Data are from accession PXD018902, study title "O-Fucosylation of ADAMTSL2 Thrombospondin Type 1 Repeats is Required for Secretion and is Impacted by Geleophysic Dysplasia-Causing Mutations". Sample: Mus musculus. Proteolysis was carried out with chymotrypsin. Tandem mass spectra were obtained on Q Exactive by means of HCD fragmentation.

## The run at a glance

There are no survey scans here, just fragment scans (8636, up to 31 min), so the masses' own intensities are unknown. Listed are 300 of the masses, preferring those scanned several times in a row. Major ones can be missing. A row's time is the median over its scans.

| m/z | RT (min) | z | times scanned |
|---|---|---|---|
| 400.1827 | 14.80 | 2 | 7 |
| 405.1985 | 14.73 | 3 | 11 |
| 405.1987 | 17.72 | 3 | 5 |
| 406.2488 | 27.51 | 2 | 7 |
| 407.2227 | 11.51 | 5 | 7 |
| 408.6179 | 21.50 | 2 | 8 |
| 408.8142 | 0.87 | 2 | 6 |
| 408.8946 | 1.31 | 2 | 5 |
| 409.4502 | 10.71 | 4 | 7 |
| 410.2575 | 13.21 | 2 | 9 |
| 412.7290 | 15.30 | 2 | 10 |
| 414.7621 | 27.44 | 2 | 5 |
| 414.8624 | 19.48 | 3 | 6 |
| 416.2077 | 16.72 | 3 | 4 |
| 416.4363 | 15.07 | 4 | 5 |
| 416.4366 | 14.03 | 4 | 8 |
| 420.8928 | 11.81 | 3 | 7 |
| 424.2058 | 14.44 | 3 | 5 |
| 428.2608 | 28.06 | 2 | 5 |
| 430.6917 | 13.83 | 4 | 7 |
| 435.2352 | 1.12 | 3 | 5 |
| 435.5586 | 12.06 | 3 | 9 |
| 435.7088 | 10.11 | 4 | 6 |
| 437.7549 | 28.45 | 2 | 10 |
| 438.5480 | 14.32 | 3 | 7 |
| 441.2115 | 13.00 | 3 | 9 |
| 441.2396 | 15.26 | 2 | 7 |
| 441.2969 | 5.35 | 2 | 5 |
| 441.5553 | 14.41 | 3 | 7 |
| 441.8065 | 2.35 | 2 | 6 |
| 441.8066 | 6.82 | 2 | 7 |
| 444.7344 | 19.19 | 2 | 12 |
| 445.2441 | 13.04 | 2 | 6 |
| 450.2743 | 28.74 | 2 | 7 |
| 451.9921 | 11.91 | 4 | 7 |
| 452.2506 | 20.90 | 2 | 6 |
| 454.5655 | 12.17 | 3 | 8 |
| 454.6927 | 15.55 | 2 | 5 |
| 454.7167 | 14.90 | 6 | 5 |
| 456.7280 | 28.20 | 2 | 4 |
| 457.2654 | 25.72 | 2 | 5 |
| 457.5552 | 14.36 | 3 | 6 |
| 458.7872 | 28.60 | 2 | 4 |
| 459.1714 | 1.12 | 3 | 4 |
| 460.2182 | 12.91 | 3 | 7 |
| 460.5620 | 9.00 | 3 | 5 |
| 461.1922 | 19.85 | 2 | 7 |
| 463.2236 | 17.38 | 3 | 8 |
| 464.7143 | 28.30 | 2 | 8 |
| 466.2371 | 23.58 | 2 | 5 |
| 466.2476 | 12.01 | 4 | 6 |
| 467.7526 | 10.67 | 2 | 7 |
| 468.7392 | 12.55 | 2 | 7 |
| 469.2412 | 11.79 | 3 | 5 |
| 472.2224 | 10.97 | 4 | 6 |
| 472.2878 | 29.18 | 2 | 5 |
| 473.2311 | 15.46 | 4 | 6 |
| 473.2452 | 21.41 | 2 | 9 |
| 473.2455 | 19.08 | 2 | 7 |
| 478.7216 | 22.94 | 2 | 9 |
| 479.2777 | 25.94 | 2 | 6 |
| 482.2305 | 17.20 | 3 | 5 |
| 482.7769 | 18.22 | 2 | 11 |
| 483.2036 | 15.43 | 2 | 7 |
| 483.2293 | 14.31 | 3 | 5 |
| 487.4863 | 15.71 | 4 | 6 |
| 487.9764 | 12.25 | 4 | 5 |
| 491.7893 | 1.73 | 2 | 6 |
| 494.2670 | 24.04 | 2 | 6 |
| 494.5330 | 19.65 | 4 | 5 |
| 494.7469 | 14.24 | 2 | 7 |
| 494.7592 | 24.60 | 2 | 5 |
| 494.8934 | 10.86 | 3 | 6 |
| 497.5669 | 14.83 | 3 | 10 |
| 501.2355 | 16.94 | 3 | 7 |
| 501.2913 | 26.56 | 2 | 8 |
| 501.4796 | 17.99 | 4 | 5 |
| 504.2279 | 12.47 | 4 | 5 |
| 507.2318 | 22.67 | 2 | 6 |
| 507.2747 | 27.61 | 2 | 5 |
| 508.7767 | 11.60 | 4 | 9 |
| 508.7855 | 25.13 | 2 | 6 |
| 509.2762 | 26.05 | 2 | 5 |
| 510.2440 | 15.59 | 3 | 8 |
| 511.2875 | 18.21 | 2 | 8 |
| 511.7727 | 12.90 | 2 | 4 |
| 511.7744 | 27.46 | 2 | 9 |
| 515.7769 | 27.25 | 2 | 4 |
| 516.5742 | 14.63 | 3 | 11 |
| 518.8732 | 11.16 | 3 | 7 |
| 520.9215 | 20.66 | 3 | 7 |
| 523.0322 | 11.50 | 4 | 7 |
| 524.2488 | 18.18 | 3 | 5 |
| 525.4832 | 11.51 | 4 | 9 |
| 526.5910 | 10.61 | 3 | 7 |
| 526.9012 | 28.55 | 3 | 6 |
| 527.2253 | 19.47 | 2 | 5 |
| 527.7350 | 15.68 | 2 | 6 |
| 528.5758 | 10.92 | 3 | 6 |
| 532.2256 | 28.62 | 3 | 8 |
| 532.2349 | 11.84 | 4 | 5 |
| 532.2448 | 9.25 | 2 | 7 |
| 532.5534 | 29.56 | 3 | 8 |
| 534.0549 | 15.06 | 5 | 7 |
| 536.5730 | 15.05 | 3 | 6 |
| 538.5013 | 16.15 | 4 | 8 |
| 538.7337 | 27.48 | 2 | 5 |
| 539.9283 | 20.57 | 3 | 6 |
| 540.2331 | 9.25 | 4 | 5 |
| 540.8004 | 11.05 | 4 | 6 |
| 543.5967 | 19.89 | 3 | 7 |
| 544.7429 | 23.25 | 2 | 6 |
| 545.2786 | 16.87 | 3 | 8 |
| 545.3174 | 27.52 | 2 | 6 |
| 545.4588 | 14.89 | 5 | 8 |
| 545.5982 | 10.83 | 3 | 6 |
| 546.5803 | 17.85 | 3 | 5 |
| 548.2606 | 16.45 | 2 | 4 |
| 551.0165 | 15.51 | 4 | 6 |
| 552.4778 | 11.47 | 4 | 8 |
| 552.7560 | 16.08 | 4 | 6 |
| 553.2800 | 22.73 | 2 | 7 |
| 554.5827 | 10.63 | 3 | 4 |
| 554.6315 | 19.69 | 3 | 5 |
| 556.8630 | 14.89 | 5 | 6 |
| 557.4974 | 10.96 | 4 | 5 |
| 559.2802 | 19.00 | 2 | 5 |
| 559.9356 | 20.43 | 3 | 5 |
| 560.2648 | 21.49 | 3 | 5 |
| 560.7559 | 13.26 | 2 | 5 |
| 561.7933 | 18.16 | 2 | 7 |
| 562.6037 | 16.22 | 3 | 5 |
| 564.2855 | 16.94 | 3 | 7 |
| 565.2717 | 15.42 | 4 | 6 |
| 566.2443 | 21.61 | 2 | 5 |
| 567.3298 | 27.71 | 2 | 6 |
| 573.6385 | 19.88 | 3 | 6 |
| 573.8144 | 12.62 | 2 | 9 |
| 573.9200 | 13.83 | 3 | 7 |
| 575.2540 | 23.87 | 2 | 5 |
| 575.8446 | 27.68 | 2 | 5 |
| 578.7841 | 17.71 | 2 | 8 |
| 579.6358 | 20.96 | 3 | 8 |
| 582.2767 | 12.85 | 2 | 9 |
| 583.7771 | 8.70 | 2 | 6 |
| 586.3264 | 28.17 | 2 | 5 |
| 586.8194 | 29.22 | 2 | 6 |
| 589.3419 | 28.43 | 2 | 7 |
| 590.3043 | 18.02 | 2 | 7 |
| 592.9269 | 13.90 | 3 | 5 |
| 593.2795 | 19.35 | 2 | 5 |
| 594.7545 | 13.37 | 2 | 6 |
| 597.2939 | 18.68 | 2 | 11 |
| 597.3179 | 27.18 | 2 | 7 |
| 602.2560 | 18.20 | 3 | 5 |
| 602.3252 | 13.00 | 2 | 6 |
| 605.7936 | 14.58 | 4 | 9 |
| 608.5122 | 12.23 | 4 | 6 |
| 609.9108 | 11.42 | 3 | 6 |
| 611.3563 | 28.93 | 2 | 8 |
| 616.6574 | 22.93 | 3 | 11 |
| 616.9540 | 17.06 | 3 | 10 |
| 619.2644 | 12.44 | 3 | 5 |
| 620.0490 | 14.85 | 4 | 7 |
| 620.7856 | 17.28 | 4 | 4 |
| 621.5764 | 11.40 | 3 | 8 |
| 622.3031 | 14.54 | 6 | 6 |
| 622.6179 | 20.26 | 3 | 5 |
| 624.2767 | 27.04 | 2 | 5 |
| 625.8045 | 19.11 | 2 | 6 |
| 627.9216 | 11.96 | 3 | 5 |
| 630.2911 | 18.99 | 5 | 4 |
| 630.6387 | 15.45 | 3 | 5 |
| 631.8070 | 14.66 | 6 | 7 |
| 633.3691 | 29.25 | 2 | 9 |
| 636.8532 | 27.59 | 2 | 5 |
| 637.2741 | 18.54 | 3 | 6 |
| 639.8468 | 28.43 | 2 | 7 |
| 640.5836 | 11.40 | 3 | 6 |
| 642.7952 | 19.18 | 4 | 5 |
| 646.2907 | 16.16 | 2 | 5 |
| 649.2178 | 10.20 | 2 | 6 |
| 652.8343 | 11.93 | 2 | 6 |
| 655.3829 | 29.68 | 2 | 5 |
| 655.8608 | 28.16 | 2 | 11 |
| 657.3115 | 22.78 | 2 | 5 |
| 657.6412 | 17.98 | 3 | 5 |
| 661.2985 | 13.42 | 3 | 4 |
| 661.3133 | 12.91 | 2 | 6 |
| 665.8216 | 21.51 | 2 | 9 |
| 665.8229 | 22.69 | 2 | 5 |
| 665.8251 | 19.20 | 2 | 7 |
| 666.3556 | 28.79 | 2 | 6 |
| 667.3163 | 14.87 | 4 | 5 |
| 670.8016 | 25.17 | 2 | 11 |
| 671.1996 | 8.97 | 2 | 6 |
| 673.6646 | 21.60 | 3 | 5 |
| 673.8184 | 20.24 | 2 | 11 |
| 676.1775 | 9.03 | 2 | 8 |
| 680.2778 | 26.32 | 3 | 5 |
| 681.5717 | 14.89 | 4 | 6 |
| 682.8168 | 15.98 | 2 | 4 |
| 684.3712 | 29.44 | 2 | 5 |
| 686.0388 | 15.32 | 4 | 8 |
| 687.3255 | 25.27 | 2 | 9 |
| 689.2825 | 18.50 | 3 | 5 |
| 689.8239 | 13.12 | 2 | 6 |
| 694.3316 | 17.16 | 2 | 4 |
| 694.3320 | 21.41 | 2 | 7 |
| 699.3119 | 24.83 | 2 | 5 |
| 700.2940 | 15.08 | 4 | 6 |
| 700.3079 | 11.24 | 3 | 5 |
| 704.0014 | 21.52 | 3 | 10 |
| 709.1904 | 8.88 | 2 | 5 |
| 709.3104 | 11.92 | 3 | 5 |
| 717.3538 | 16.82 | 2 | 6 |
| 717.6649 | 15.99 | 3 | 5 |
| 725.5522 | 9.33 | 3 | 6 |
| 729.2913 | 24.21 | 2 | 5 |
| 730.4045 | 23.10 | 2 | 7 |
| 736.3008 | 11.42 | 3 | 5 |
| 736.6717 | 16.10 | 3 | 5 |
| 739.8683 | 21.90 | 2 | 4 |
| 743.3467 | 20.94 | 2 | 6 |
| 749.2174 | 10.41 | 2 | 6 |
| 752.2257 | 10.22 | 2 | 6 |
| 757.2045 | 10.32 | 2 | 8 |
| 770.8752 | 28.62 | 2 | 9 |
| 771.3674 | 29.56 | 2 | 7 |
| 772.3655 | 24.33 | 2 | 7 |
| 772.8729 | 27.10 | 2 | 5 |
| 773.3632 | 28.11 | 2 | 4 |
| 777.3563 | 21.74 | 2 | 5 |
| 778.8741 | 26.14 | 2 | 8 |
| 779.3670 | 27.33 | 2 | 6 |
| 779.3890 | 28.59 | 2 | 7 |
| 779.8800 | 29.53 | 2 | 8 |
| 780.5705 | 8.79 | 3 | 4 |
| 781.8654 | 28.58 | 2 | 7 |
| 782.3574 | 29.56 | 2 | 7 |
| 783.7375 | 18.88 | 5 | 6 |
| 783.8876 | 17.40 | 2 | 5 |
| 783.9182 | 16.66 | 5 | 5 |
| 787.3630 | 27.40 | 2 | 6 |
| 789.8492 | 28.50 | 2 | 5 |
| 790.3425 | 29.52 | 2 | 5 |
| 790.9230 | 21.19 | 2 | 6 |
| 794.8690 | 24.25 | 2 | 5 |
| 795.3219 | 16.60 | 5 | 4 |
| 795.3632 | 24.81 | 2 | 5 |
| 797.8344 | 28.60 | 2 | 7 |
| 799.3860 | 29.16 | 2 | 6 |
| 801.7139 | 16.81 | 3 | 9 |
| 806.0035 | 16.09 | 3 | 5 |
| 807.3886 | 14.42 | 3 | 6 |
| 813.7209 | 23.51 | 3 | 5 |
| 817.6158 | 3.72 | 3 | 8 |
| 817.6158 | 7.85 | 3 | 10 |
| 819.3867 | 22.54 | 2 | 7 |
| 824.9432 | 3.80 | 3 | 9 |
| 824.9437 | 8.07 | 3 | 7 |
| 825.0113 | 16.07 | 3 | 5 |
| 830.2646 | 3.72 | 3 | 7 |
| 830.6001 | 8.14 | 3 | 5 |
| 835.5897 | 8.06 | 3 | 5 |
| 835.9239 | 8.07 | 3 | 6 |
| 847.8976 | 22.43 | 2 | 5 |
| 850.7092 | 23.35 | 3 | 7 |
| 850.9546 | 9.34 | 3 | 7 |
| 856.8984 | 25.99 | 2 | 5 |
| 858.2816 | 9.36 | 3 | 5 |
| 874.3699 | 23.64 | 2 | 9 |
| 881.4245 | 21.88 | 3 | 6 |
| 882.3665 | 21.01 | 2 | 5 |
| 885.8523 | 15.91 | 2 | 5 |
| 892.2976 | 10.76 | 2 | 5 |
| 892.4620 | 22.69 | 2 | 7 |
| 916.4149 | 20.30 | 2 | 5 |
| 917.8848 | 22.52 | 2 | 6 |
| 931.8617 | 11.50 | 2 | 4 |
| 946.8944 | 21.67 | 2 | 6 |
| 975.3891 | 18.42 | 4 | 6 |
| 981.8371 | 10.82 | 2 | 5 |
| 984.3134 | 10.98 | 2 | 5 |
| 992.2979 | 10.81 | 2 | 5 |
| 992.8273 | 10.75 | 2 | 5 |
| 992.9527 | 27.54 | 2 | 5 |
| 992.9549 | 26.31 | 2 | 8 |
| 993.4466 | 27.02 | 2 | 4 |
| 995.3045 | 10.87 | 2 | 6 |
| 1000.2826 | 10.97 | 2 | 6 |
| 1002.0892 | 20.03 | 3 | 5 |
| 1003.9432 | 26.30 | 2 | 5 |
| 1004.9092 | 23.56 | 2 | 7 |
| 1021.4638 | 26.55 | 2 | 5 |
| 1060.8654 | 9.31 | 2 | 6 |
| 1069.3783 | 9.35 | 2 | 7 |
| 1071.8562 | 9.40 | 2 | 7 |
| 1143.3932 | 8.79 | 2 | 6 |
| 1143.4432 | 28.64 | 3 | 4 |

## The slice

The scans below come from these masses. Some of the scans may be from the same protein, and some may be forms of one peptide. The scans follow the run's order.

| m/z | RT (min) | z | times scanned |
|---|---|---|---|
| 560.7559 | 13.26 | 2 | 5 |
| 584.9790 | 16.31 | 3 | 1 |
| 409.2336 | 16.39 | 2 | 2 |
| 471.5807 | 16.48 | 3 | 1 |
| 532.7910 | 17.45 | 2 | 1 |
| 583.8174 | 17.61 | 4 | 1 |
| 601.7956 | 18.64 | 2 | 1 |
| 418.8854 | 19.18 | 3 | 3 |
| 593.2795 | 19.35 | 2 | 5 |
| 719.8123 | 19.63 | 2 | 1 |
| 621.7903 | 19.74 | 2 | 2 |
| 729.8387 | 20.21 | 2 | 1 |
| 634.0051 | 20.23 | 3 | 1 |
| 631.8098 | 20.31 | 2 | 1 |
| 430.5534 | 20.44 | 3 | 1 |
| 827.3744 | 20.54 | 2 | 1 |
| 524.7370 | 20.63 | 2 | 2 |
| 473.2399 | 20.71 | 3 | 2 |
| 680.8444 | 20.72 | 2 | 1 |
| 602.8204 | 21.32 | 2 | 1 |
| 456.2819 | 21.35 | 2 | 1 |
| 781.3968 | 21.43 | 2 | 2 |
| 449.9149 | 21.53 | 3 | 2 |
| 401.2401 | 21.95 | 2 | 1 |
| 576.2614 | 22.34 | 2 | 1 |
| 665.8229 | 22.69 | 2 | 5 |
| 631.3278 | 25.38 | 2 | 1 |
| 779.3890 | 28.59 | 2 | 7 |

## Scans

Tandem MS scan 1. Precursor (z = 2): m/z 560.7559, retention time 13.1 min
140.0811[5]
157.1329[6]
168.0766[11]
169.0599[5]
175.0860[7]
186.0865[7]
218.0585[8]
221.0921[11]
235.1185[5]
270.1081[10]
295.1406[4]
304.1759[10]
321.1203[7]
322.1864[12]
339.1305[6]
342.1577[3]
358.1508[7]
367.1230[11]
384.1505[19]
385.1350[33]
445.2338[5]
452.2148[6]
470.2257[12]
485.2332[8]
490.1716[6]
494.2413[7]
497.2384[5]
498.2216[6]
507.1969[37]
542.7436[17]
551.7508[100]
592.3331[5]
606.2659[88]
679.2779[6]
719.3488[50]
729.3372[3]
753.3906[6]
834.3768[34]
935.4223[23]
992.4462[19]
Peak annotations: 507.1969 -> y4, 606.2659 -> y5 +V, 719.3488 -> y6 +I, 834.3768 -> y7 +D, 935.4223 -> y8 +T, 992.4462 -> y9 +G, 186.0865 -> b2 +QG, 494.2413 -> b9++, 490.1716 -> y4-NH3, 168.0766 -> b2-H2O, 169.0599 -> b2-NH3, 270.1081 -> b3-NH3, 384.1505 -> b4-H2O, 385.1350 -> b4-NH3, 497.2384 -> b5-H2O, 498.2216 -> b5-NH3, 753.3906 -> b7-NH3, 485.2332 -> b9-H2O++, 551.7508 -> parent-H2O++, 218.0585 -> internal GC(+57.02)
First choice: QGTDIVRGC(+57.02)D
Conf.: firm

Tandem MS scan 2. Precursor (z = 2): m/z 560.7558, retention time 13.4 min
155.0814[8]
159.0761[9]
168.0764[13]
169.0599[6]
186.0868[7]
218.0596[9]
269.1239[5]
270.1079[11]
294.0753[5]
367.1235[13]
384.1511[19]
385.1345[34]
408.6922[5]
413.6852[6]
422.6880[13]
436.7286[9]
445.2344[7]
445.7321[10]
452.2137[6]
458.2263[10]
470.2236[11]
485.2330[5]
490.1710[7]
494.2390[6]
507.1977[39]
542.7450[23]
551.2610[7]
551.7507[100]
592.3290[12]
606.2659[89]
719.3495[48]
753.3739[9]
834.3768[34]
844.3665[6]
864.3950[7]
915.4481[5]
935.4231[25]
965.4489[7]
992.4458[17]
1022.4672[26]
The same precursor as scan 1 and at about the same time. Recurring here: that scan's b2, b9++, y4, y5, y6, y7, y8 and y9.
Peak annotations: 294.0753 -> y2 +C(+57.02)D, 507.1977 -> y4 +RG, 606.2659 -> y5 +V, 719.3495 -> y6 +I, 834.3768 -> y7 +D, 935.4231 -> y8 +T, 992.4458 -> y9 +G, 186.0868 -> b2 +QG, 494.2390 -> b9++, 490.1710 -> y4-NH3, 168.0764 -> b2-H2O, 169.0599 -> b2-NH3, 269.1239 -> b3-H2O, 270.1079 -> b3-NH3, 384.1511 -> b4-H2O, 385.1345 -> b4-NH3, 485.2330 -> b9-H2O++, 551.7507 -> parent-H2O++, 159.0761 -> internal GT, 218.0596 -> internal GC(+57.02)
First choice: QGTDIVRGC(+57.02)D
Conf.: firm

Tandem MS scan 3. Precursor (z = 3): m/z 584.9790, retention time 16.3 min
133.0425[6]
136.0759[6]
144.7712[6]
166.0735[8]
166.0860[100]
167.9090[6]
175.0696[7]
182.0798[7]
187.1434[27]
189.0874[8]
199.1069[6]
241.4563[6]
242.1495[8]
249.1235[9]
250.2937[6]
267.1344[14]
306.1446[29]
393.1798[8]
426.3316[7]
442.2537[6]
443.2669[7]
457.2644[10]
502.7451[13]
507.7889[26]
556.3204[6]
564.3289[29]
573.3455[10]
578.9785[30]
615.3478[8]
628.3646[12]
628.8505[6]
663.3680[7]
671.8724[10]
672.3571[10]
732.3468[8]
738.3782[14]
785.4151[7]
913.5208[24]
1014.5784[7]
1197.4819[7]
Peak annotations: 166.0860 -> y1 +F, 267.1344 -> y2 +T, 189.0874 -> b2 +TS, 913.5208 -> b9, 457.2644 -> b9++, 1014.5784 -> b10 +T, 507.7889 -> b10++, 564.3289 -> b11++ +I, 628.3646 -> b12++ +Q, 671.8724 -> b13++ +S, 249.1235 -> y2-H2O, 306.1446 -> y3-H2O, 393.1798 -> y4-H2O, 663.3680 -> b13-NH3++, 785.4151 -> b16-H2O++, 578.9785 -> parent-H2O+++, 175.0696 -> internal SS, 242.1495 -> internal IQ
First choice: TSARKAAQVTIQSSGTF
Conf.: firm

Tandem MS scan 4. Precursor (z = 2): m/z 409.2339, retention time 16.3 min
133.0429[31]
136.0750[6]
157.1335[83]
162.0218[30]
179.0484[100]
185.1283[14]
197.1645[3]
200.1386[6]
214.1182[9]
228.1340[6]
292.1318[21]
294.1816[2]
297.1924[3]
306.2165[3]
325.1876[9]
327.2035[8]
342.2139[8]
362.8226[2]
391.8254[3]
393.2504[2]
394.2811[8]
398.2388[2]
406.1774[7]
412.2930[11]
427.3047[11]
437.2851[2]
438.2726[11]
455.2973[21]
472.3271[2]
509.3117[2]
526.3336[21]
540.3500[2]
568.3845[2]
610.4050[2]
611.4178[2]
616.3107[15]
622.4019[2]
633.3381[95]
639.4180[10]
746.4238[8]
Peak annotations: 179.0484 -> y1 +C(+57.02), 292.1318 -> y2 +L, 406.1774 -> y3 +N, 633.3381 -> y5 +KV, 746.4238 -> y6 +I, 185.1283 -> b2 +AI, 412.2930 -> b4 +KV, 526.3336 -> b5 +N, 639.4180 -> b6 +L, 616.3107 -> y5-NH3, 394.2811 -> b4-H2O, 509.3117 -> b5-NH3, 157.1335 -> a2, 200.1386 -> internal NL-CO, 214.1182 -> internal VN, 228.1340 -> internal NL, 327.2035 -> internal VNL, 342.2139 -> internal KVN, 455.2973 -> internal IKVN, 133.0429 -> imm. C(cam)
First choice: AIKVNLC(+57.02)
Conf.: firm

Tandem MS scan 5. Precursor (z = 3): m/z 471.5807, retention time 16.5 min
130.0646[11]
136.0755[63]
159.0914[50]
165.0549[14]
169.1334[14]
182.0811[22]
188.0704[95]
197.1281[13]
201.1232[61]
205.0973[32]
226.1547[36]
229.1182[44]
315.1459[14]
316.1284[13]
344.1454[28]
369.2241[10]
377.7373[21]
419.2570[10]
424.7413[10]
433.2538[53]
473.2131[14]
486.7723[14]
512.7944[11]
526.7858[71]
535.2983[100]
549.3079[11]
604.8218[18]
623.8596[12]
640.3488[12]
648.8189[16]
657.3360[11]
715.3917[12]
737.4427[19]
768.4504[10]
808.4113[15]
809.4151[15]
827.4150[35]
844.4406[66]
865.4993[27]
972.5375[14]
Peak annotations: 205.0973 -> y1 +W, 844.4406 -> y7, 972.5375 -> y8 +K, 486.7723 -> y8++, 535.2983 -> y9++ +P, 657.3360 -> y11++ +ED, 229.1182 -> b2 +VE, 344.1454 -> b3 +D, 604.8218 -> b11++, 315.1459 -> y2-H2O, 316.1284 -> y2-NH3, 827.4150 -> y7-NH3, 526.7858 -> y9-NH3++, 648.8189 -> y11-NH3++, 201.1232 -> a2, 226.1547 -> internal PK, 159.0914 -> imm. W
First choice: VEDPKGNRIAQW
Conf.: firm

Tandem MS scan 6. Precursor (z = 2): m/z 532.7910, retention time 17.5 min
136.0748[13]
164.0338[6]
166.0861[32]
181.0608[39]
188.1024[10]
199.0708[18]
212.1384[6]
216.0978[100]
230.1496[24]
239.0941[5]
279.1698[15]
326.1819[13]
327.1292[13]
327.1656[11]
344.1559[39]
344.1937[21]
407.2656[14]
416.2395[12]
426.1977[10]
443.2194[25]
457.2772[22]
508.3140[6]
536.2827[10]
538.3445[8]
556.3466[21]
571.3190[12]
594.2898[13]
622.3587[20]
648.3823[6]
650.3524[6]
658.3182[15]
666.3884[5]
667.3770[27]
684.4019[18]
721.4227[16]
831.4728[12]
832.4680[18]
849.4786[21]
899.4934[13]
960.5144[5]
Peak annotations: 166.0861 -> y1 +F, 279.1698 -> y2 +I, 407.2656 -> y3 +K, 508.3140 -> y4 +T, 622.3587 -> y5 +N, 721.4227 -> y6 +V, 849.4786 -> y7 +Q, 216.0978 -> b2 +SQ, 344.1559 -> b3 +Q, 443.2194 -> b4 +V, 658.3182 -> b6 +NT, 899.4934 -> b8 +KI, 831.4728 -> y7-H2O, 416.2395 -> y7-H2O++, 960.5144 -> y8-NH3, 199.0708 -> b2-NH3, 327.1292 -> b3-NH3, 426.1977 -> b4-NH3, 188.1024 -> a2, 212.1384 -> internal TK-H2O, 230.1496 -> internal TK, 326.1819 -> internal NTK-H2O, 344.1937 -> internal NTK, 457.2772 -> internal NTKI
First choice: SQQVNTKIF
Conf.: firm

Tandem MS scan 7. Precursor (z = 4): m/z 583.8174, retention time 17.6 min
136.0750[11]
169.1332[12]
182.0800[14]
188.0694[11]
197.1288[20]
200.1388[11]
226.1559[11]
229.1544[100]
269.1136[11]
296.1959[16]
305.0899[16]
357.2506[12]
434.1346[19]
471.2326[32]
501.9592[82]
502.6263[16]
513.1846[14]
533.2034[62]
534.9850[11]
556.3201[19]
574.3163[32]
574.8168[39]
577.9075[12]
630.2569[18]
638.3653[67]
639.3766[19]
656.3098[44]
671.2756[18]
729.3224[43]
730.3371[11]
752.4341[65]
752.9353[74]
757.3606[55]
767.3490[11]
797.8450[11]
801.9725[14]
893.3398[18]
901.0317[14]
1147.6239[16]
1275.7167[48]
Peak annotations: 229.1544 -> y2 +PL, 357.2506 -> y3 +K, 752.4341 -> y13++, 501.9592 -> y13+++, 801.9725 -> y14++ +V, 534.9850 -> y14+++, 305.0899 -> b3 +C(+57.02)GS, 434.1346 -> b4 +E, 533.2034 -> b5 +V, 630.2569 -> b6 +P, 729.3224 -> b7 +V, 169.1332 -> internal VP-CO, 197.1288 -> internal VP, 226.1559 -> internal KP, 296.1959 -> internal VPV, 752.9353 -> y13++ iso1
First choice: C(+57.02)GSEVPVVPEHGRKDTIIKPL isolated at M+1
Conf.: good

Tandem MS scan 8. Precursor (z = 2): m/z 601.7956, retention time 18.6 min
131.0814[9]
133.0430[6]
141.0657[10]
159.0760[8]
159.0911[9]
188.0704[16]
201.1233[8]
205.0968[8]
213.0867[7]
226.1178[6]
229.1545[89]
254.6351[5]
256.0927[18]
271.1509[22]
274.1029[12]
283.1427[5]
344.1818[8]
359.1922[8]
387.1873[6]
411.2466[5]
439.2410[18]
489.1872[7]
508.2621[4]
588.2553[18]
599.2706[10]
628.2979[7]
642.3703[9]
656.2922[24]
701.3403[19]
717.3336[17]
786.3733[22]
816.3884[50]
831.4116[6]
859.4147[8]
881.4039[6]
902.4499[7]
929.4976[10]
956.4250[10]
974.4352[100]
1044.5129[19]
Peak annotations: 229.1545 -> y2 +PL, 344.1818 -> y3 +D, 717.3336 -> y6 +RGC(+57.02), 1044.5129 -> y9 +DIV, 159.0760 -> b2 +GT, 274.1029 -> b3 +D, 387.1873 -> b4 +I, 859.4147 -> b8, 974.4352 -> b9 +D, 141.0657 -> b2-H2O, 256.0927 -> b3-H2O, 956.4250 -> b9-H2O, 131.0814 -> a2, 359.1922 -> a4, 831.4116 -> a8, 213.0867 -> internal DP, 489.1872 -> internal RGC(+57.02)D, 133.0430 -> imm. C(cam)
First choice: GTDIVRGC(+57.02)DPL
Conf.: firm

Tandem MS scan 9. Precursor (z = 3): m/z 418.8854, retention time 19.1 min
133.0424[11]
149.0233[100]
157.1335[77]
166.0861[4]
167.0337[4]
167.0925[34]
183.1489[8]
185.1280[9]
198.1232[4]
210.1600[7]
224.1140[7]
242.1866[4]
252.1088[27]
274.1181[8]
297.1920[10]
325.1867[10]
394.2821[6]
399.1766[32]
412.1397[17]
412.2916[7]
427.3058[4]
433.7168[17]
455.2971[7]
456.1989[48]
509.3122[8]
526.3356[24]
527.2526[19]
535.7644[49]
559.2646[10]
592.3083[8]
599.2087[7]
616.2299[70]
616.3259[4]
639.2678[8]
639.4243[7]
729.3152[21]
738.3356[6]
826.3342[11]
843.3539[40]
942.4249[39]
Compared with scan 4, this peptide measures about 437.18 Da heavier. Recurring here: scan 4's b2, b4, b5 and b6. Moved by the same mass: scan 4's y1 to 616.2299 (y4 here), y2 to 729.3152 (y5 here), y3 to 843.3539 (y6 here).
Peak annotations: 399.1766 -> y2 +H(+57.02)W, 456.1989 -> y3 +G, 616.2299 -> y4 +C(+57.02), 729.3152 -> y5 +L, 843.3539 -> y6 +N, 942.4249 -> y7 +V, 535.7644 -> y8++ +K, 592.3083 -> y9++ +I, 185.1280 -> b2 +AI, 412.2916 -> b4 +KV, 526.3356 -> b5 +N, 639.4243 -> b6 +L, 826.3342 -> y6-NH3, 527.2526 -> y8-NH3++, 394.2821 -> b4-H2O, 509.3122 -> b5-NH3, 157.1335 -> a2, 224.1140 -> internal GH(+57.02)-CO, 242.1866 -> internal IK, 252.1088 -> internal GH(+57.02), 412.1397 -> internal C(+57.02)GH(+57.02), 455.2971 -> internal IKVN, 133.0424 -> imm. C(cam)
First choice: AIKVNLC(+57.02)GH(+57.02)W
Conf.: fair

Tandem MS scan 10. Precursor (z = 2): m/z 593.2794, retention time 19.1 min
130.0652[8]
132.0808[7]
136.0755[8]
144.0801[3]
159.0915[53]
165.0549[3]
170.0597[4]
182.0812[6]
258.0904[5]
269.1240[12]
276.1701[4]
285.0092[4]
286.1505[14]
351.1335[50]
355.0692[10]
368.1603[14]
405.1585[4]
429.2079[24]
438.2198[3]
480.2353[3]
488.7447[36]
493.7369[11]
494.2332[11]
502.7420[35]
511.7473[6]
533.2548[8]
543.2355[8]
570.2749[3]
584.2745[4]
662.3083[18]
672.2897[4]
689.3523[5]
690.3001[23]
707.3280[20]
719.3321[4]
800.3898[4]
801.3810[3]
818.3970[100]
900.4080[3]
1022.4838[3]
Peak annotations: 182.0812 -> y1 +Y, 368.1603 -> y2 +W, 900.4080 -> y6, 286.1505 -> b2 +ER, 543.2355 -> b4 +PC(+57.02), 690.3001 -> b5 +F, 818.3970 -> b6 +K, 502.7420 -> b7++ +W, 269.1240 -> b2-NH3, 672.2897 -> b5-H2O, 800.3898 -> b6-H2O, 493.7369 -> b7-H2O++, 494.2332 -> b7-NH3++, 662.3083 -> a5, 584.2745 -> parent-H2O++, 258.0904 -> internal PC(+57.02), 276.1701 -> internal FK, 405.1585 -> internal PC(+57.02)F, 533.2548 -> internal PC(+57.02)FK, 719.3321 -> internal PC(+57.02)FKW, 136.0755 -> imm. Y, 159.0915 -> imm. W
First choice: ERPC(+57.02)FKWY
Conf.: firm

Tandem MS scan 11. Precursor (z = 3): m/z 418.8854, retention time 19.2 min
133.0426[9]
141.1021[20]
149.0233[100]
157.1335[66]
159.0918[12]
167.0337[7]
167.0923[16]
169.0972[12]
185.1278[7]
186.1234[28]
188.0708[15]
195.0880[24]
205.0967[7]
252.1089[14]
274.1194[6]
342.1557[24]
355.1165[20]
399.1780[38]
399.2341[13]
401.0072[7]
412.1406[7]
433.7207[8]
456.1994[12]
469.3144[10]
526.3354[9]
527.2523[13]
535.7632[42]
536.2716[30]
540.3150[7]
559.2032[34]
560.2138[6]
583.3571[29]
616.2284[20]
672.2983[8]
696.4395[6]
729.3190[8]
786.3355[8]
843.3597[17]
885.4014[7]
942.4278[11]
Peak annotations: 205.0967 -> y1 +W, 342.1557 -> y2 +H, 399.1780 -> y3 +G, 559.2032 -> y4 +C(+57.02), 672.2983 -> y5 +L, 786.3355 -> y6 +N, 885.4014 -> y7 +V, 535.7632 -> y8++ +K(+57.02), 185.1278 -> b2 +AI, 469.3144 -> b4 +K(+57.02)V, 583.3571 -> b5 +N, 696.4395 -> b6 +L, 527.2523 -> y8-NH3++, 157.1335 -> a2, 167.0923 -> internal GH-CO, 195.0880 -> internal GH, 274.1194 -> internal LC(+57.02), 355.1165 -> internal C(+57.02)GH, 399.2341 -> internal K(+57.02)VN, 133.0426 -> imm. C(cam), 159.0918 -> imm. W
First choice: AIK(+57.02)VNLC(+57.02)GHW
Conf.: fair

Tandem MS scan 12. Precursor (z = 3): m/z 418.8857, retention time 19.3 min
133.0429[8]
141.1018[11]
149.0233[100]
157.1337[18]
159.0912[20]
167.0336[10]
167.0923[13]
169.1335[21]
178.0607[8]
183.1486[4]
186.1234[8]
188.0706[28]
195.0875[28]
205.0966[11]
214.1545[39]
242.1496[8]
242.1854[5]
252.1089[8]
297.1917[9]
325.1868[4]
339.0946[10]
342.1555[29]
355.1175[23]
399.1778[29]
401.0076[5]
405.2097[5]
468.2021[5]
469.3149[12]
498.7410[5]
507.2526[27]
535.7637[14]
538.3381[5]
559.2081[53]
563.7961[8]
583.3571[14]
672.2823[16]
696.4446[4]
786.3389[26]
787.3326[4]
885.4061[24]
Peak annotations: 205.0966 -> y1 +W, 342.1555 -> y2 +H, 399.1778 -> y3 +G, 559.2081 -> y4 +C(+57.02), 672.2823 -> y5 +L, 786.3389 -> y6 +N, 885.4061 -> y7 +V, 507.2526 -> y8++ +K, 563.7961 -> y9++ +I, 242.1496 -> b2 +(+57.02)-AI, 469.3149 -> b4 +KV, 583.3571 -> b5 +N, 696.4446 -> b6 +L, 498.7410 -> y8-NH3++, 214.1545 -> a2, 167.0923 -> internal GH-CO, 195.0875 -> internal GH, 242.1854 -> internal IK, 355.1175 -> internal C(+57.02)GH, 468.2021 -> internal LC(+57.02)GH, 133.0429 -> imm. C(cam), 159.0912 -> imm. W
First choice: (+57.02)-AIKVNLC(+57.02)GHW
Conf.: good

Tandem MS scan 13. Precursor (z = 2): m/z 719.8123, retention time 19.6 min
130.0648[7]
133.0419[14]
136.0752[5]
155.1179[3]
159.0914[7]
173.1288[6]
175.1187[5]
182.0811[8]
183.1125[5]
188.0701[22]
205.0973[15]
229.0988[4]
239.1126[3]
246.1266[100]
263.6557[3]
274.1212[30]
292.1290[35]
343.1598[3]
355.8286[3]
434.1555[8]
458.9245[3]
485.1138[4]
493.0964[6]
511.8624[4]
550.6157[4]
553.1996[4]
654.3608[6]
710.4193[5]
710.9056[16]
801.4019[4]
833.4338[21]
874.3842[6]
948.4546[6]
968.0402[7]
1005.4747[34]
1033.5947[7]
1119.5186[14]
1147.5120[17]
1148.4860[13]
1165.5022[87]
Peak annotations: 205.0973 -> y1 +W, 292.1290 -> y2 +S, 833.4338 -> y7, 948.4546 -> y8 +N(+0.98), 1005.4747 -> y9 +G, 1165.5022 -> y10 +C(+57.02), 274.1212 -> b2 +C(+57.02)I, 434.1555 -> b3 +C(+57.02), 1147.5120 -> b10, 1148.4860 -> y10-NH3, 133.0419 -> a1, 246.1266 -> a2, 159.0914 -> imm. W
First choice: C(+57.02)IC(+57.02)GN(+0.98)GRQTVSW
Conf.: firm

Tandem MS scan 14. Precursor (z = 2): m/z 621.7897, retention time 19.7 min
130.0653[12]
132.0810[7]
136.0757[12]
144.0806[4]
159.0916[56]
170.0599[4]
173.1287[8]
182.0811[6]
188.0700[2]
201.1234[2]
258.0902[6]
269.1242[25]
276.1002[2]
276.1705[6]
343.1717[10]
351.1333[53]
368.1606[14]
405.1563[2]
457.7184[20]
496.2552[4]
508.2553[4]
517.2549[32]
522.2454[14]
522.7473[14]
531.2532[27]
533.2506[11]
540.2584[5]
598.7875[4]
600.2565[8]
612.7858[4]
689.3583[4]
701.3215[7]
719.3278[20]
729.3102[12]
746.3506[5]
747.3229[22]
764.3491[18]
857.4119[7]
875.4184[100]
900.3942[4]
Compared with scan 10, the neutral mass is about 57.02 Da heavier. The peaks in common include scan 10's y1 and y2. Moved by the same mass, divided by the ion's charge: that scan's b2 to 343.1717, b4 to 600.2565, b5 to 747.3229, b6 to 875.4184, b7++ to 531.2532.
Peak annotations: 182.0811 -> y1 +Y, 368.1606 -> y2 +W, 496.2552 -> y3 +K, 343.1717 -> b2 +(+57.02)-ER, 600.2565 -> b4 +PC(+57.02), 747.3229 -> b5 +F, 875.4184 -> b6 +K, 531.2532 -> b7++ +W, 729.3102 -> b5-H2O, 857.4119 -> b6-H2O, 522.2454 -> b7-H2O++, 719.3278 -> a5, 612.7858 -> parent-H2O++, 258.0902 -> internal PC(+57.02), 276.1705 -> internal FK, 405.1563 -> internal PC(+57.02)F, 533.2506 -> internal PC(+57.02)FK, 136.0757 -> imm. Y, 159.0916 -> imm. W, 522.7473 -> b7-H2O++ iso1
First choice: (+57.02)-ERPC(+57.02)FKWY
Conf.: fair

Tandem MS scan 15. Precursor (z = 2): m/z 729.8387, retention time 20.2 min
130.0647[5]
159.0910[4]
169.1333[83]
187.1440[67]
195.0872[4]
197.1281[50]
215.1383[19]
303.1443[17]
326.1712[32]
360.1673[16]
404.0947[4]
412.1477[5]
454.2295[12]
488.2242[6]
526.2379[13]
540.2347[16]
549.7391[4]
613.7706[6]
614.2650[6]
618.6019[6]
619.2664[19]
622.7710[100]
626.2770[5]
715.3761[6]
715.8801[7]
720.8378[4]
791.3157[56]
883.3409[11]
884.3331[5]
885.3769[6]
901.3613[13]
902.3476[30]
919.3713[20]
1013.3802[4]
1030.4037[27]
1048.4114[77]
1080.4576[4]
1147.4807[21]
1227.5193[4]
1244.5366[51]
Peak annotations: 303.1443 -> y2 +HF, 360.1673 -> y3 +G, 488.2242 -> y4 +Q, 619.2664 -> y5 +M, 791.3157 -> y7 +GD, 919.3713 -> y8 +Q, 1048.4114 -> y9 +E, 1147.4807 -> y10 +V, 1244.5366 -> y11 +P, 622.7710 -> y11++, 215.1383 -> b2 +TL, 901.3613 -> y8-H2O, 902.3476 -> y8-NH3, 1030.4037 -> y9-H2O, 1227.5193 -> y11-NH3, 613.7706 -> y11-H2O++, 614.2650 -> y11-NH3++, 197.1281 -> b2-H2O, 187.1440 -> a2, 720.8378 -> parent-H2O++, 195.0872 -> internal GH, 326.1712 -> internal PVE, 454.2295 -> internal PVEQ, 626.2770 -> internal PVEQGD
First choice: TLPVEQGDMQGHF
Conf.: firm

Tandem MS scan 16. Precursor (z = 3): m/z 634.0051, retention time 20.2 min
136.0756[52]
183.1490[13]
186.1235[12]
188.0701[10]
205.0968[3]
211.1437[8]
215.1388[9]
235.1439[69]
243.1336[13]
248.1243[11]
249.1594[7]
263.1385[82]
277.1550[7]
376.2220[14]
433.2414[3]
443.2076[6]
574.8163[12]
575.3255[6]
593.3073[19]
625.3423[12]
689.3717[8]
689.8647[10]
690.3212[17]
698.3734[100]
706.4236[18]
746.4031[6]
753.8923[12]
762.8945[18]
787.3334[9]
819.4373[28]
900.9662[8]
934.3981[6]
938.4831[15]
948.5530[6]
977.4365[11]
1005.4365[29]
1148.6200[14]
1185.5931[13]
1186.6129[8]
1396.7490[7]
Peak annotations: 248.1243 -> y2 +TQ, 433.2414 -> y4 +GK, 690.3212 -> y6 +PC(+57.02), 1185.5931 -> y10, 593.3073 -> y10++, 698.3734 -> y12++ +PL, 819.4373 -> y14++ +LE, 900.9662 -> y15++ +Y, 263.1385 -> b2 +VY, 376.2220 -> b3 +L, 762.8945 -> b13++, 689.3717 -> y12-H2O++, 689.8647 -> y12-NH3++, 753.8923 -> b13-H2O++, 235.1439 -> a2, 183.1490 -> internal PL-CO, 186.1235 -> internal GK, 211.1437 -> internal PL, 215.1388 -> internal LE-CO, 243.1336 -> internal LE, 249.1594 -> internal YL-CO, 277.1550 -> internal YL, 443.2076 -> internal PC(+57.02)GK, 706.4236 -> internal PLPREL, 136.0756 -> imm. Y
First choice: VYLEPLPRELPC(+57.02)GKTQ
Conf.: firm

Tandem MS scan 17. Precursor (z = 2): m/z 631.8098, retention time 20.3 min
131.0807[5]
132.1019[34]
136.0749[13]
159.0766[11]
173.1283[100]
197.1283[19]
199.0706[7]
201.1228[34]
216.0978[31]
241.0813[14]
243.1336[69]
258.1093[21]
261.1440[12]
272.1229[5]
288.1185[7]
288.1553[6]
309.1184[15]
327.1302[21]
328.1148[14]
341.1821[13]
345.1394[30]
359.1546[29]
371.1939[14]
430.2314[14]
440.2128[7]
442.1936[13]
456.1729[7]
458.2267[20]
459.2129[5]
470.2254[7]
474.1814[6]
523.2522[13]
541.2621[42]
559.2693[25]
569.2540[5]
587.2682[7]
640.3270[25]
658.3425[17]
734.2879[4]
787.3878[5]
Peak annotations: 132.1019 -> y1 +L, 261.1440 -> y2 +E, 201.1228 -> b2 +TV, 288.1553 -> b3 +S, 559.2693 -> b6 +AEA, 658.3425 -> b7 +V, 787.3878 -> b8 +E, 243.1336 -> y2-H2O, 371.1939 -> y3-H2O, 458.2267 -> y4-H2O, 459.2129 -> y4-NH3, 587.2682 -> y5-H2O, 341.1821 -> b4-H2O, 470.2254 -> b5-H2O, 541.2621 -> b6-H2O, 640.3270 -> b7-H2O, 173.1283 -> a2, 131.0807 -> internal SA-CO, 159.0766 -> internal SA, 216.0978 -> internal SQ, 258.1093 -> internal QE, 272.1229 -> internal AEA, 288.1185 -> internal SAE, 327.1302 -> internal ESQ-H2O, 345.1394 -> internal ESQ, 359.1546 -> internal SAEA, 474.1814 -> internal ESQE
First choice: TVSAEAVESQEL
Conf.: firm

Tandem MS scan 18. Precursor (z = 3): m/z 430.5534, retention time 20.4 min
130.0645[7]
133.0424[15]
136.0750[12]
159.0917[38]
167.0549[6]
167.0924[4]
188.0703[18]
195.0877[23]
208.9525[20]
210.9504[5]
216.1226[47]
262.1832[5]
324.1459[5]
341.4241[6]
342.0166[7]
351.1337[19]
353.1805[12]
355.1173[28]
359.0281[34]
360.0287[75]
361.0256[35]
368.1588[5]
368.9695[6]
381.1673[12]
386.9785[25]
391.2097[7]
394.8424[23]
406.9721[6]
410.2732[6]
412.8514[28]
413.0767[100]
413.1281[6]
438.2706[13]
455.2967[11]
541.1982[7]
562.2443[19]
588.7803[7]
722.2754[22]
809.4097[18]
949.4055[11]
Peak annotations: 368.1588 -> y2 +WY, 562.2443 -> y4 +GH, 722.2754 -> y5 +C(+57.02), 949.4055 -> y7 +NL, 588.7803 -> y9++ +KV, 455.2967 -> b4, 438.2706 -> b4-NH3, 133.0424 -> imm. C(cam), 136.0750 -> imm. Y, 159.0917 -> imm. W
First choice: IKVNLC(+57.02)GHWY
Conf.: firm

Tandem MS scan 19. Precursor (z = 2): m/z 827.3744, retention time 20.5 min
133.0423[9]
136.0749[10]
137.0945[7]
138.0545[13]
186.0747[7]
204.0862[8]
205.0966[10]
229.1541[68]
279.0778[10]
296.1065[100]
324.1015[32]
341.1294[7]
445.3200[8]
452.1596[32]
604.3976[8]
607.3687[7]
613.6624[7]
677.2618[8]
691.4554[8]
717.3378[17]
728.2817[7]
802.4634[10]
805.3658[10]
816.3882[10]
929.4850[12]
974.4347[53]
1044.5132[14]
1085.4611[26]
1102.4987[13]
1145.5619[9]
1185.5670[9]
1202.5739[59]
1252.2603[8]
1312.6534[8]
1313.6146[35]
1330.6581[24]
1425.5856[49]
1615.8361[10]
Against scan 8, the neutral mass is about 451.16 Da heavier. Shared peaks include that scan's y2, y6 and y9. Moved by the same mass: that scan's b9 to 1425.5856 (b12 here).
Peak annotations: 229.1541 -> y2 +PL, 717.3378 -> y6, 929.4850 -> y8 +IV, 1044.5132 -> y9 +D, 1145.5619 -> y10 +T, 1202.5739 -> y11 +G, 324.1015 -> b2 +C(+57.02)Y, 452.1596 -> b3 +Q, 1425.5856 -> b12, 1185.5670 -> y11-NH3, 1313.6146 -> y12-NH3, 133.0423 -> a1, 296.1065 -> a2, 136.0749 -> imm. Y
First choice: C(+57.02)YQGTDIVRGC(+57.02)DPL
Conf.: firm

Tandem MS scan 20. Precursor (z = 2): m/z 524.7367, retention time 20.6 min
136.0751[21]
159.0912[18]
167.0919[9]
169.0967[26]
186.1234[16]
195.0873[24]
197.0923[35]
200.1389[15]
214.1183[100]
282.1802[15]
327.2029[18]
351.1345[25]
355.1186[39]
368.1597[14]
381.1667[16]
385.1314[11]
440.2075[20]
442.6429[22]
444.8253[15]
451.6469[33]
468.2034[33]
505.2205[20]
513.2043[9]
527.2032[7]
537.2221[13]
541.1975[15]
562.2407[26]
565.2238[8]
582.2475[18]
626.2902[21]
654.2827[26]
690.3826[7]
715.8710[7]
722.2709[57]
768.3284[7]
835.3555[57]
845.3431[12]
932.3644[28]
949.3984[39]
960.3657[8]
Against scan 18, this peptide measures about 241.18 Da lighter. The peaks in common include scan 18's y2, y4, y5 and y7. Shifted by that mass: scan 18's b4 to 214.1183 (b2 here).
Peak annotations: 368.1597 -> y2 +WY, 505.2205 -> y3 +H, 562.2407 -> y4 +G, 722.2709 -> y5 +C(+57.02), 835.3555 -> y6 +L, 949.3984 -> y7 +N, 214.1183 -> b2 +VN, 327.2029 -> b3 +L, 932.3644 -> y7-NH3, 197.0923 -> b2-NH3, 186.1234 -> a2, 167.0919 -> internal GH-CO, 195.0873 -> internal GH, 355.1186 -> internal C(+57.02)GH, 381.1667 -> internal GHW, 468.2034 -> internal LC(+57.02)GH, 541.1975 -> internal C(+57.02)GHW, 136.0751 -> imm. Y, 159.0912 -> imm. W
First choice: VNLC(+57.02)GHWY
Conf.: firm

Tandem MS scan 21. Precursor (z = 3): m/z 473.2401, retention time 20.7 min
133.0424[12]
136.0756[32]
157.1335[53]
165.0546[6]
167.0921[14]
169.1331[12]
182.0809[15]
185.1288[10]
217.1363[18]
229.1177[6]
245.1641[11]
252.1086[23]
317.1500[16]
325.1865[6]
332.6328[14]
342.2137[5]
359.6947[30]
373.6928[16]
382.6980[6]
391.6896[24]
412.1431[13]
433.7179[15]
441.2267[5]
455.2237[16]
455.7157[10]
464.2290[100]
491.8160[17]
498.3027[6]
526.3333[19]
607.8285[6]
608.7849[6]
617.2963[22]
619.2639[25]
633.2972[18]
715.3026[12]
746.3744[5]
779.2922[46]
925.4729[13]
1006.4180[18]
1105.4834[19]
Compared with scan 4, this peptide measures about 600.25 Da heavier. Shared peaks include scan 4's b2 and b5. Moved by the same mass: scan 4's y1 to 779.2922 (y5 here), y3 to 1006.4180 (y7 here).
Peak annotations: 182.0809 -> y1 +Y, 619.2639 -> y4 +GH(+57.02)W, 779.2922 -> y5 +C(+57.02), 1006.4180 -> y7 +NL, 1105.4834 -> y8 +V, 617.2963 -> y9++ +K, 185.1288 -> b2 +AI, 526.3333 -> b5 +KVN, 608.7849 -> y9-NH3++, 157.1335 -> a2, 342.2137 -> internal KVN, 133.0424 -> imm. C(cam), 136.0756 -> imm. Y
First choice: AIKVNLC(+57.02)GH(+57.02)WY
Conf.: fair

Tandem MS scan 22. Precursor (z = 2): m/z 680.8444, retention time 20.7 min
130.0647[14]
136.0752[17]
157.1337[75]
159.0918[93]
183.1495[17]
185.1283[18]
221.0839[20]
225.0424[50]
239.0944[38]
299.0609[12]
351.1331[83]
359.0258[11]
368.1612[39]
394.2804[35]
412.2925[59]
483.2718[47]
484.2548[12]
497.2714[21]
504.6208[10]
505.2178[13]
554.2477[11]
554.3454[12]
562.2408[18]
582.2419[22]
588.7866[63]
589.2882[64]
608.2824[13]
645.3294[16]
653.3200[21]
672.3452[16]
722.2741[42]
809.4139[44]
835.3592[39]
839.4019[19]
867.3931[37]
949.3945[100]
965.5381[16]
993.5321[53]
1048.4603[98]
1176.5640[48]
Against scan 18, the neutral mass is about 71.04 Da heavier. Shared peaks include scan 18's y2, y4, y5, y7 and y9++.
Peak annotations: 368.1612 -> y2 +WY, 505.2178 -> y3 +H, 562.2408 -> y4 +G, 722.2741 -> y5 +C(+57.02), 835.3592 -> y6 +L, 949.3945 -> y7 +N, 1048.4603 -> y8 +V, 1176.5640 -> y9 +K, 588.7866 -> y9++, 645.3294 -> y10++ +I, 185.1283 -> b2 +AI, 412.2925 -> b4 +KV, 993.5321 -> b9, 497.2714 -> b9++, 394.2804 -> b4-H2O, 157.1337 -> a2, 965.5381 -> a9, 136.0752 -> imm. Y, 159.0918 -> imm. W, 589.2882 -> y9++ iso1
First choice: AIKVNLC(+57.02)GHWY
Conf.: firm

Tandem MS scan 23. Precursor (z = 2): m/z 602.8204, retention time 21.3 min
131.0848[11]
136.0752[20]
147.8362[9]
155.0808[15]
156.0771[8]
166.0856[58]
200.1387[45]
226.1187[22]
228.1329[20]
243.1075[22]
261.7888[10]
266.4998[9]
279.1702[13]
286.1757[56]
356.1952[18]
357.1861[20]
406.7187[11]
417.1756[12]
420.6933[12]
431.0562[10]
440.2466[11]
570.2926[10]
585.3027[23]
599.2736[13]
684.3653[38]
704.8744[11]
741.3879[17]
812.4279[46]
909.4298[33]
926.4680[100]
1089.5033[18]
Peak annotations: 166.0856 -> y1 +F, 279.1702 -> y2 +I, 357.1861 -> b3 +NKN, 585.3027 -> b5 +LD, 684.3653 -> b6 +V, 741.3879 -> b7 +G, 812.4279 -> b8 +A, 406.7187 -> b8++, 926.4680 -> b9 +N, 226.1187 -> b2-NH3, 909.4298 -> b9-NH3, 200.1387 -> internal NL-CO, 228.1329 -> internal NL, 243.1075 -> internal GAN, 356.1952 -> internal GANI
First choice: NKNLDVGANIF
Conf.: firm

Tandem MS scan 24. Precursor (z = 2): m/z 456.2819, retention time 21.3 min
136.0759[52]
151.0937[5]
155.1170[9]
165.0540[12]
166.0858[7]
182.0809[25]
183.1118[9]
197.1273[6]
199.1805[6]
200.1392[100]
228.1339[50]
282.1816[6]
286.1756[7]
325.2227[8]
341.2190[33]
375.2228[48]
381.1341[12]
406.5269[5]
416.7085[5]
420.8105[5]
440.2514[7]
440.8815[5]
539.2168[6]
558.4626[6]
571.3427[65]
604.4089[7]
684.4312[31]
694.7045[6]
Peak annotations: 375.2228 -> y3 +KDL, 571.3427 -> y5 +PV, 286.1756 -> y5++, 684.4312 -> y6 +L, 228.1339 -> b2 +NL, 341.2190 -> b3 +L, 200.1392 -> a2, 197.1273 -> internal PV, 325.2227 -> internal PVK, 440.2514 -> internal PVKD
First choice: NLLPVKDL
Conf.: fair

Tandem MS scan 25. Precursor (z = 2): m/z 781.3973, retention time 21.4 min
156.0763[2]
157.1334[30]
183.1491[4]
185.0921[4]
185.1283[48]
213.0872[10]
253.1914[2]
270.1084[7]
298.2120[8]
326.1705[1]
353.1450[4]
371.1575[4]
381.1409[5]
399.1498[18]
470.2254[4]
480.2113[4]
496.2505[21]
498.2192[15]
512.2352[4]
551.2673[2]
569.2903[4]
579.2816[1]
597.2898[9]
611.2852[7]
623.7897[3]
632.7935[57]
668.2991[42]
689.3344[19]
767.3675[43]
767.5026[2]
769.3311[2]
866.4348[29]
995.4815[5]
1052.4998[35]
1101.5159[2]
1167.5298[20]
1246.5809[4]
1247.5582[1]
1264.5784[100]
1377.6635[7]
Peak annotations: 496.2505 -> y4, 668.2991 -> y6 +GD, 767.3675 -> y7 +V, 866.4348 -> y8 +V, 995.4815 -> y9 +E, 1052.4998 -> y10 +G, 1167.5298 -> y11 +D, 1264.5784 -> y12 +P, 632.7935 -> y12++, 1377.6635 -> y13 +L, 689.3344 -> y13++, 185.1283 -> b2 +AI, 298.2120 -> b3 +L, 1247.5582 -> y12-NH3, 623.7897 -> y12-H2O++, 157.1334 -> a2, 185.0921 -> internal PD-CO, 213.0872 -> internal PD, 270.1084 -> internal PDG, 326.1705 -> internal LPD, 399.1498 -> internal PDGE, 498.2192 -> internal PDGEV, 597.2898 -> internal PDGEVV
First choice: AILPDGEVVGDSARY
Conf.: firm

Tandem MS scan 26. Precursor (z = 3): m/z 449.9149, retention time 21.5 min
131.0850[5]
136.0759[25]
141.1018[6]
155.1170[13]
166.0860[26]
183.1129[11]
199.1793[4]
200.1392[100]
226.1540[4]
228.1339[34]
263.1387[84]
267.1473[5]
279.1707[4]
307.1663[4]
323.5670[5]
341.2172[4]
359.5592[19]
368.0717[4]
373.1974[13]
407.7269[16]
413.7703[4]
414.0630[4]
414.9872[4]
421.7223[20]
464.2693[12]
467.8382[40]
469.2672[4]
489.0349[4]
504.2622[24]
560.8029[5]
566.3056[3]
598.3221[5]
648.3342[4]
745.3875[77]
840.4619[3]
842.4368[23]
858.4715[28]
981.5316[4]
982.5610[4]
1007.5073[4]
Peak annotations: 166.0860 -> y1 +F, 263.1387 -> y2 +P, 504.2622 -> y8++, 560.8029 -> y9++ +L, 228.1339 -> b2 +NI, 341.2172 -> b3 +L, 200.1392 -> a2, 226.1540 -> internal PK, 598.3221 -> internal PKKDE, 745.3875 -> internal PKKDEF
First choice: NILPKKDEFPF
Conf.: good

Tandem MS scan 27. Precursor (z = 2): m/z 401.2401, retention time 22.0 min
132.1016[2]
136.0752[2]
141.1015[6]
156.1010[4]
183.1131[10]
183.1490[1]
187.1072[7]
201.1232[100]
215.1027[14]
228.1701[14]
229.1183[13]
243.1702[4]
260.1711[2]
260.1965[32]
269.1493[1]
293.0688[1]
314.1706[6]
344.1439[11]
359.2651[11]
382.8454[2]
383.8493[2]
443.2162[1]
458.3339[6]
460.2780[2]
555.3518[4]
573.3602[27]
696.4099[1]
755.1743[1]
Peak annotations: 132.1016 -> y1 +L, 260.1965 -> y2 +K, 359.2651 -> y3 +V, 458.3339 -> y4 +V, 573.3602 -> y5 +D, 229.1183 -> b2 +DL, 344.1439 -> b3 +D, 443.2162 -> b4 +V, 243.1702 -> y2-NH3, 555.3518 -> y5-H2O, 201.1232 -> a2, 187.1072 -> internal DV-CO, 215.1027 -> internal DV, 228.1701 -> internal VK, 314.1706 -> internal DVV
First choice: DLDVVKL
Conf.: firm

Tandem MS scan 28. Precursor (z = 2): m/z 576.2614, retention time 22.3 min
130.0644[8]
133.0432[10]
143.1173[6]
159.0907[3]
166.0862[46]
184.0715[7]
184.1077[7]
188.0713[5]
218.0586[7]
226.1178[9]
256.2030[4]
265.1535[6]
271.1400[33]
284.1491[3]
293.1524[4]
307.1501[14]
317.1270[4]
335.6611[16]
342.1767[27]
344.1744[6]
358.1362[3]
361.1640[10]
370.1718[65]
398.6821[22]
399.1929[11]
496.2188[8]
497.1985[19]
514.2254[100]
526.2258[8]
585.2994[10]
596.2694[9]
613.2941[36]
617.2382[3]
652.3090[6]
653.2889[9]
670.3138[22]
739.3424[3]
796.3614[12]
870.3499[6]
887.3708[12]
Peak annotations: 166.0862 -> y1 +F, 265.1535 -> y2 +V, 271.1400 -> b2 +(+57.02)-VN, 342.1767 -> b3 +A, 514.2254 -> b5 +GD, 613.2941 -> b6 +V, 670.3138 -> b7 +G, 887.3708 -> b9 +C(+57.02)G, 496.2188 -> b5-H2O, 497.1985 -> b5-NH3, 596.2694 -> b6-NH3, 652.3090 -> b7-H2O, 653.2889 -> b7-NH3, 585.2994 -> a6, 218.0586 -> internal GC(+57.02), 317.1270 -> internal VGC(+57.02), 358.1362 -> internal NAGD, 133.0432 -> imm. C(cam)
First choice: (+57.02)-VNAGDVGC(+57.02)GVF
Conf.: fair

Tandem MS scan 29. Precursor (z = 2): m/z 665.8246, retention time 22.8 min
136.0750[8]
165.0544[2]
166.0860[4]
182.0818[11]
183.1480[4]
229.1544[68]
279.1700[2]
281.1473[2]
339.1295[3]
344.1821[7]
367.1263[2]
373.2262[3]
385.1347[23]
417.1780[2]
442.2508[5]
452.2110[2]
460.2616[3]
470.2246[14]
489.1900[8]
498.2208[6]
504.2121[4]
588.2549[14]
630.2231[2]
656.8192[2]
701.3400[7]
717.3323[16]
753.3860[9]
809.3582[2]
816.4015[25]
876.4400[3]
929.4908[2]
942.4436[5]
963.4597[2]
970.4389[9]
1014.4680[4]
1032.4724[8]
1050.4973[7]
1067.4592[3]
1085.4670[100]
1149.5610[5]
Relative to scan 8, this peptide measures about 128.06 Da heavier. Shared peaks include scan 8's y2, y3 and y6.
Peak annotations: 229.1544 -> y2 +PL, 344.1821 -> y3 +D, 504.2121 -> y4 +C(+57.02), 717.3323 -> y6 +RG, 816.4015 -> y7 +V, 929.4908 -> y8 +I, 385.1347 -> b4-NH3, 498.2208 -> b5-NH3, 753.3860 -> b7-NH3, 970.4389 -> b9-NH3, 1085.4670 -> b10-NH3, 656.8192 -> parent-H2O++, 489.1900 -> internal RGC(+57.02)D
First choice: QGTDIVRGC(+57.02)DPL
Conf.: firm

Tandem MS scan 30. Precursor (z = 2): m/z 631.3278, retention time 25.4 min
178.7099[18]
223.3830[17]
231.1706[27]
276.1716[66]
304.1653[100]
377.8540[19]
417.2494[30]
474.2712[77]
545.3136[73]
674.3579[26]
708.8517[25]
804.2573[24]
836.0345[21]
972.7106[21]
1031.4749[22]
Peak annotations: 231.1706 -> y2 +VL, 304.1653 -> b2 +(+57.02)-VF, 417.2494 -> b3 +L, 474.2712 -> b4 +G, 545.3136 -> b5 +A, 1031.4749 -> b10, 276.1716 -> a2
First choice: (+57.02)-VFLGAEDGGQVL
Conf.: fair

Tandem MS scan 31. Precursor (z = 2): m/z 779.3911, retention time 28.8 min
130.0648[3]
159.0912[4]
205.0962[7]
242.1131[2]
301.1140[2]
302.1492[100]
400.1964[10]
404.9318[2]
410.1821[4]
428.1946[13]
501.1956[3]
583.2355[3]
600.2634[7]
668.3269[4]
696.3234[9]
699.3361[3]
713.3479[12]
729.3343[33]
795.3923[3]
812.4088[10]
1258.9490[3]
Peak annotations: 205.0962 -> y1 +W, 302.1492 -> y2 +P, 729.3343 -> y6, 242.1131 -> internal PSG, 428.1946 -> internal SGPW, 159.0912 -> imm. W
First choice: VTGDFVLPSGPWPW
Conf.: tentative

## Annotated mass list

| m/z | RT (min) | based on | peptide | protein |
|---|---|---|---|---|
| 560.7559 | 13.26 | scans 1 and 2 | QGTDIVRGC(+57.02)D | Adamtsl2 |
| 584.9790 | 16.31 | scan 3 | TSARKAAQVTIQSSGTF | A2M of Bos taurus, a contaminant |
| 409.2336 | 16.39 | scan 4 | AIKVNLC(+57.02) | Adamtsl2 |
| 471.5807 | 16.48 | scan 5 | VEDPKGNRIAQW | A2M of Bos taurus, a contaminant |
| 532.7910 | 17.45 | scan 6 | SQQVNTKIF | A2M of Bos taurus, a contaminant |
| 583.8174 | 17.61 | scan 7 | C(+57.02)GSEVPVVPEHGRKDTIIKPL isolated at M+1 | A2M of Bos taurus, a contaminant |
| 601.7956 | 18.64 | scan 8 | GTDIVRGC(+57.02)DPL | Adamtsl2 |
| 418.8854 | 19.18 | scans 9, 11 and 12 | (+57.02)-AIKVNLC(+57.02)GHW | Adamtsl2 |
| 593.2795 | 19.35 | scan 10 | ERPC(+57.02)FKWY | Adamtsl2 |
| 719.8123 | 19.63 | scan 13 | C(+57.02)IC(+57.02)GN(+0.98)GRQTVSW | A2M of Bos taurus, a contaminant |
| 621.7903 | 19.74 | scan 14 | (+57.02)-ERPC(+57.02)FKWY (uncertain) | Adamtsl2, if the peptide is right |
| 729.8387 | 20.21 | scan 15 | TLPVEQGDMQGHF | A2M of Bos taurus, a contaminant |
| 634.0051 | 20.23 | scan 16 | VYLEPLPRELPC(+57.02)GKTQ | A2M of Bos taurus, a contaminant |
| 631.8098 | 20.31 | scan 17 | TVSAEAVESQEL | A2M of Bos taurus, a contaminant |
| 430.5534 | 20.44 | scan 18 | IKVNLC(+57.02)GHWY | Adamtsl2 |
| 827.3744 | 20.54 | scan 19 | C(+57.02)YQGTDIVRGC(+57.02)DPL | Adamtsl2 |
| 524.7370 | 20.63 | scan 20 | VNLC(+57.02)GHWY | Adamtsl2 |
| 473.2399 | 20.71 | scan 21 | AIKVNLC(+57.02)GH(+57.02)WY (uncertain) | Adamtsl2, if the peptide is right |
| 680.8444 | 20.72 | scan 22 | AIKVNLC(+57.02)GHWY | Adamtsl2 |
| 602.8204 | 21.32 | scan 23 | NKNLDVGANIF | Sf3b4 |
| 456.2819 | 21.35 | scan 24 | NLLPVKDL (uncertain) | A2M of Bos taurus, a contaminant, if the peptide is right |
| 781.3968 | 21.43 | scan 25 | AILPDGEVVGDSARY | A2M of Bos taurus, a contaminant |
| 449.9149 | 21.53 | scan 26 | NILPKKDEFPF | A2M of Bos taurus, a contaminant |
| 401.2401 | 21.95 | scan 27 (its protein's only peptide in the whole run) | DLDVVKL | Sf3a1 (rests on one peptide) |
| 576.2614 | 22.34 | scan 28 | (+57.02)-VNAGDVGC(+57.02)GVF (uncertain) | - |
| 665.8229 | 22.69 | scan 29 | QGTDIVRGC(+57.02)DPL | Adamtsl2 |
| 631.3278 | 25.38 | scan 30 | (+57.02)-VFLGAEDGGQVL (uncertain) | A2M of Bos taurus, a contaminant, if the peptide is right |
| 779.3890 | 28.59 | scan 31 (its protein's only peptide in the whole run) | VTGDFVLPSGPWPW (uncertain) | Mss51, if the peptide is right (rests on one peptide) |

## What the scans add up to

- Scans 1, 2, 4, 8, 10, 12, 18, 19, 20, 22 and 29: 10 peptides of ADAMTS-like protein 2 (Adamtsl2, Q7TSK7). These scans cover residues 857-864, 886-899 and 933-943 of its 957 residues. Scans 9, 11, 14 and 21 may belong here too.
- Scans 3, 5, 6, 7, 13, 15, 16, 17, 25 and 26: 10 peptides of Alpha-2-macroglobulin (A2M, Q7SIH1, Bos taurus), a common contaminant. These scans cover residues 167-178, 301-309, 459-474, 512-524, 544-558, 848-859, 872-904, 1307-1323 and 1368-1378 of its 1510 residues. Scans 24 and 30 may belong here too.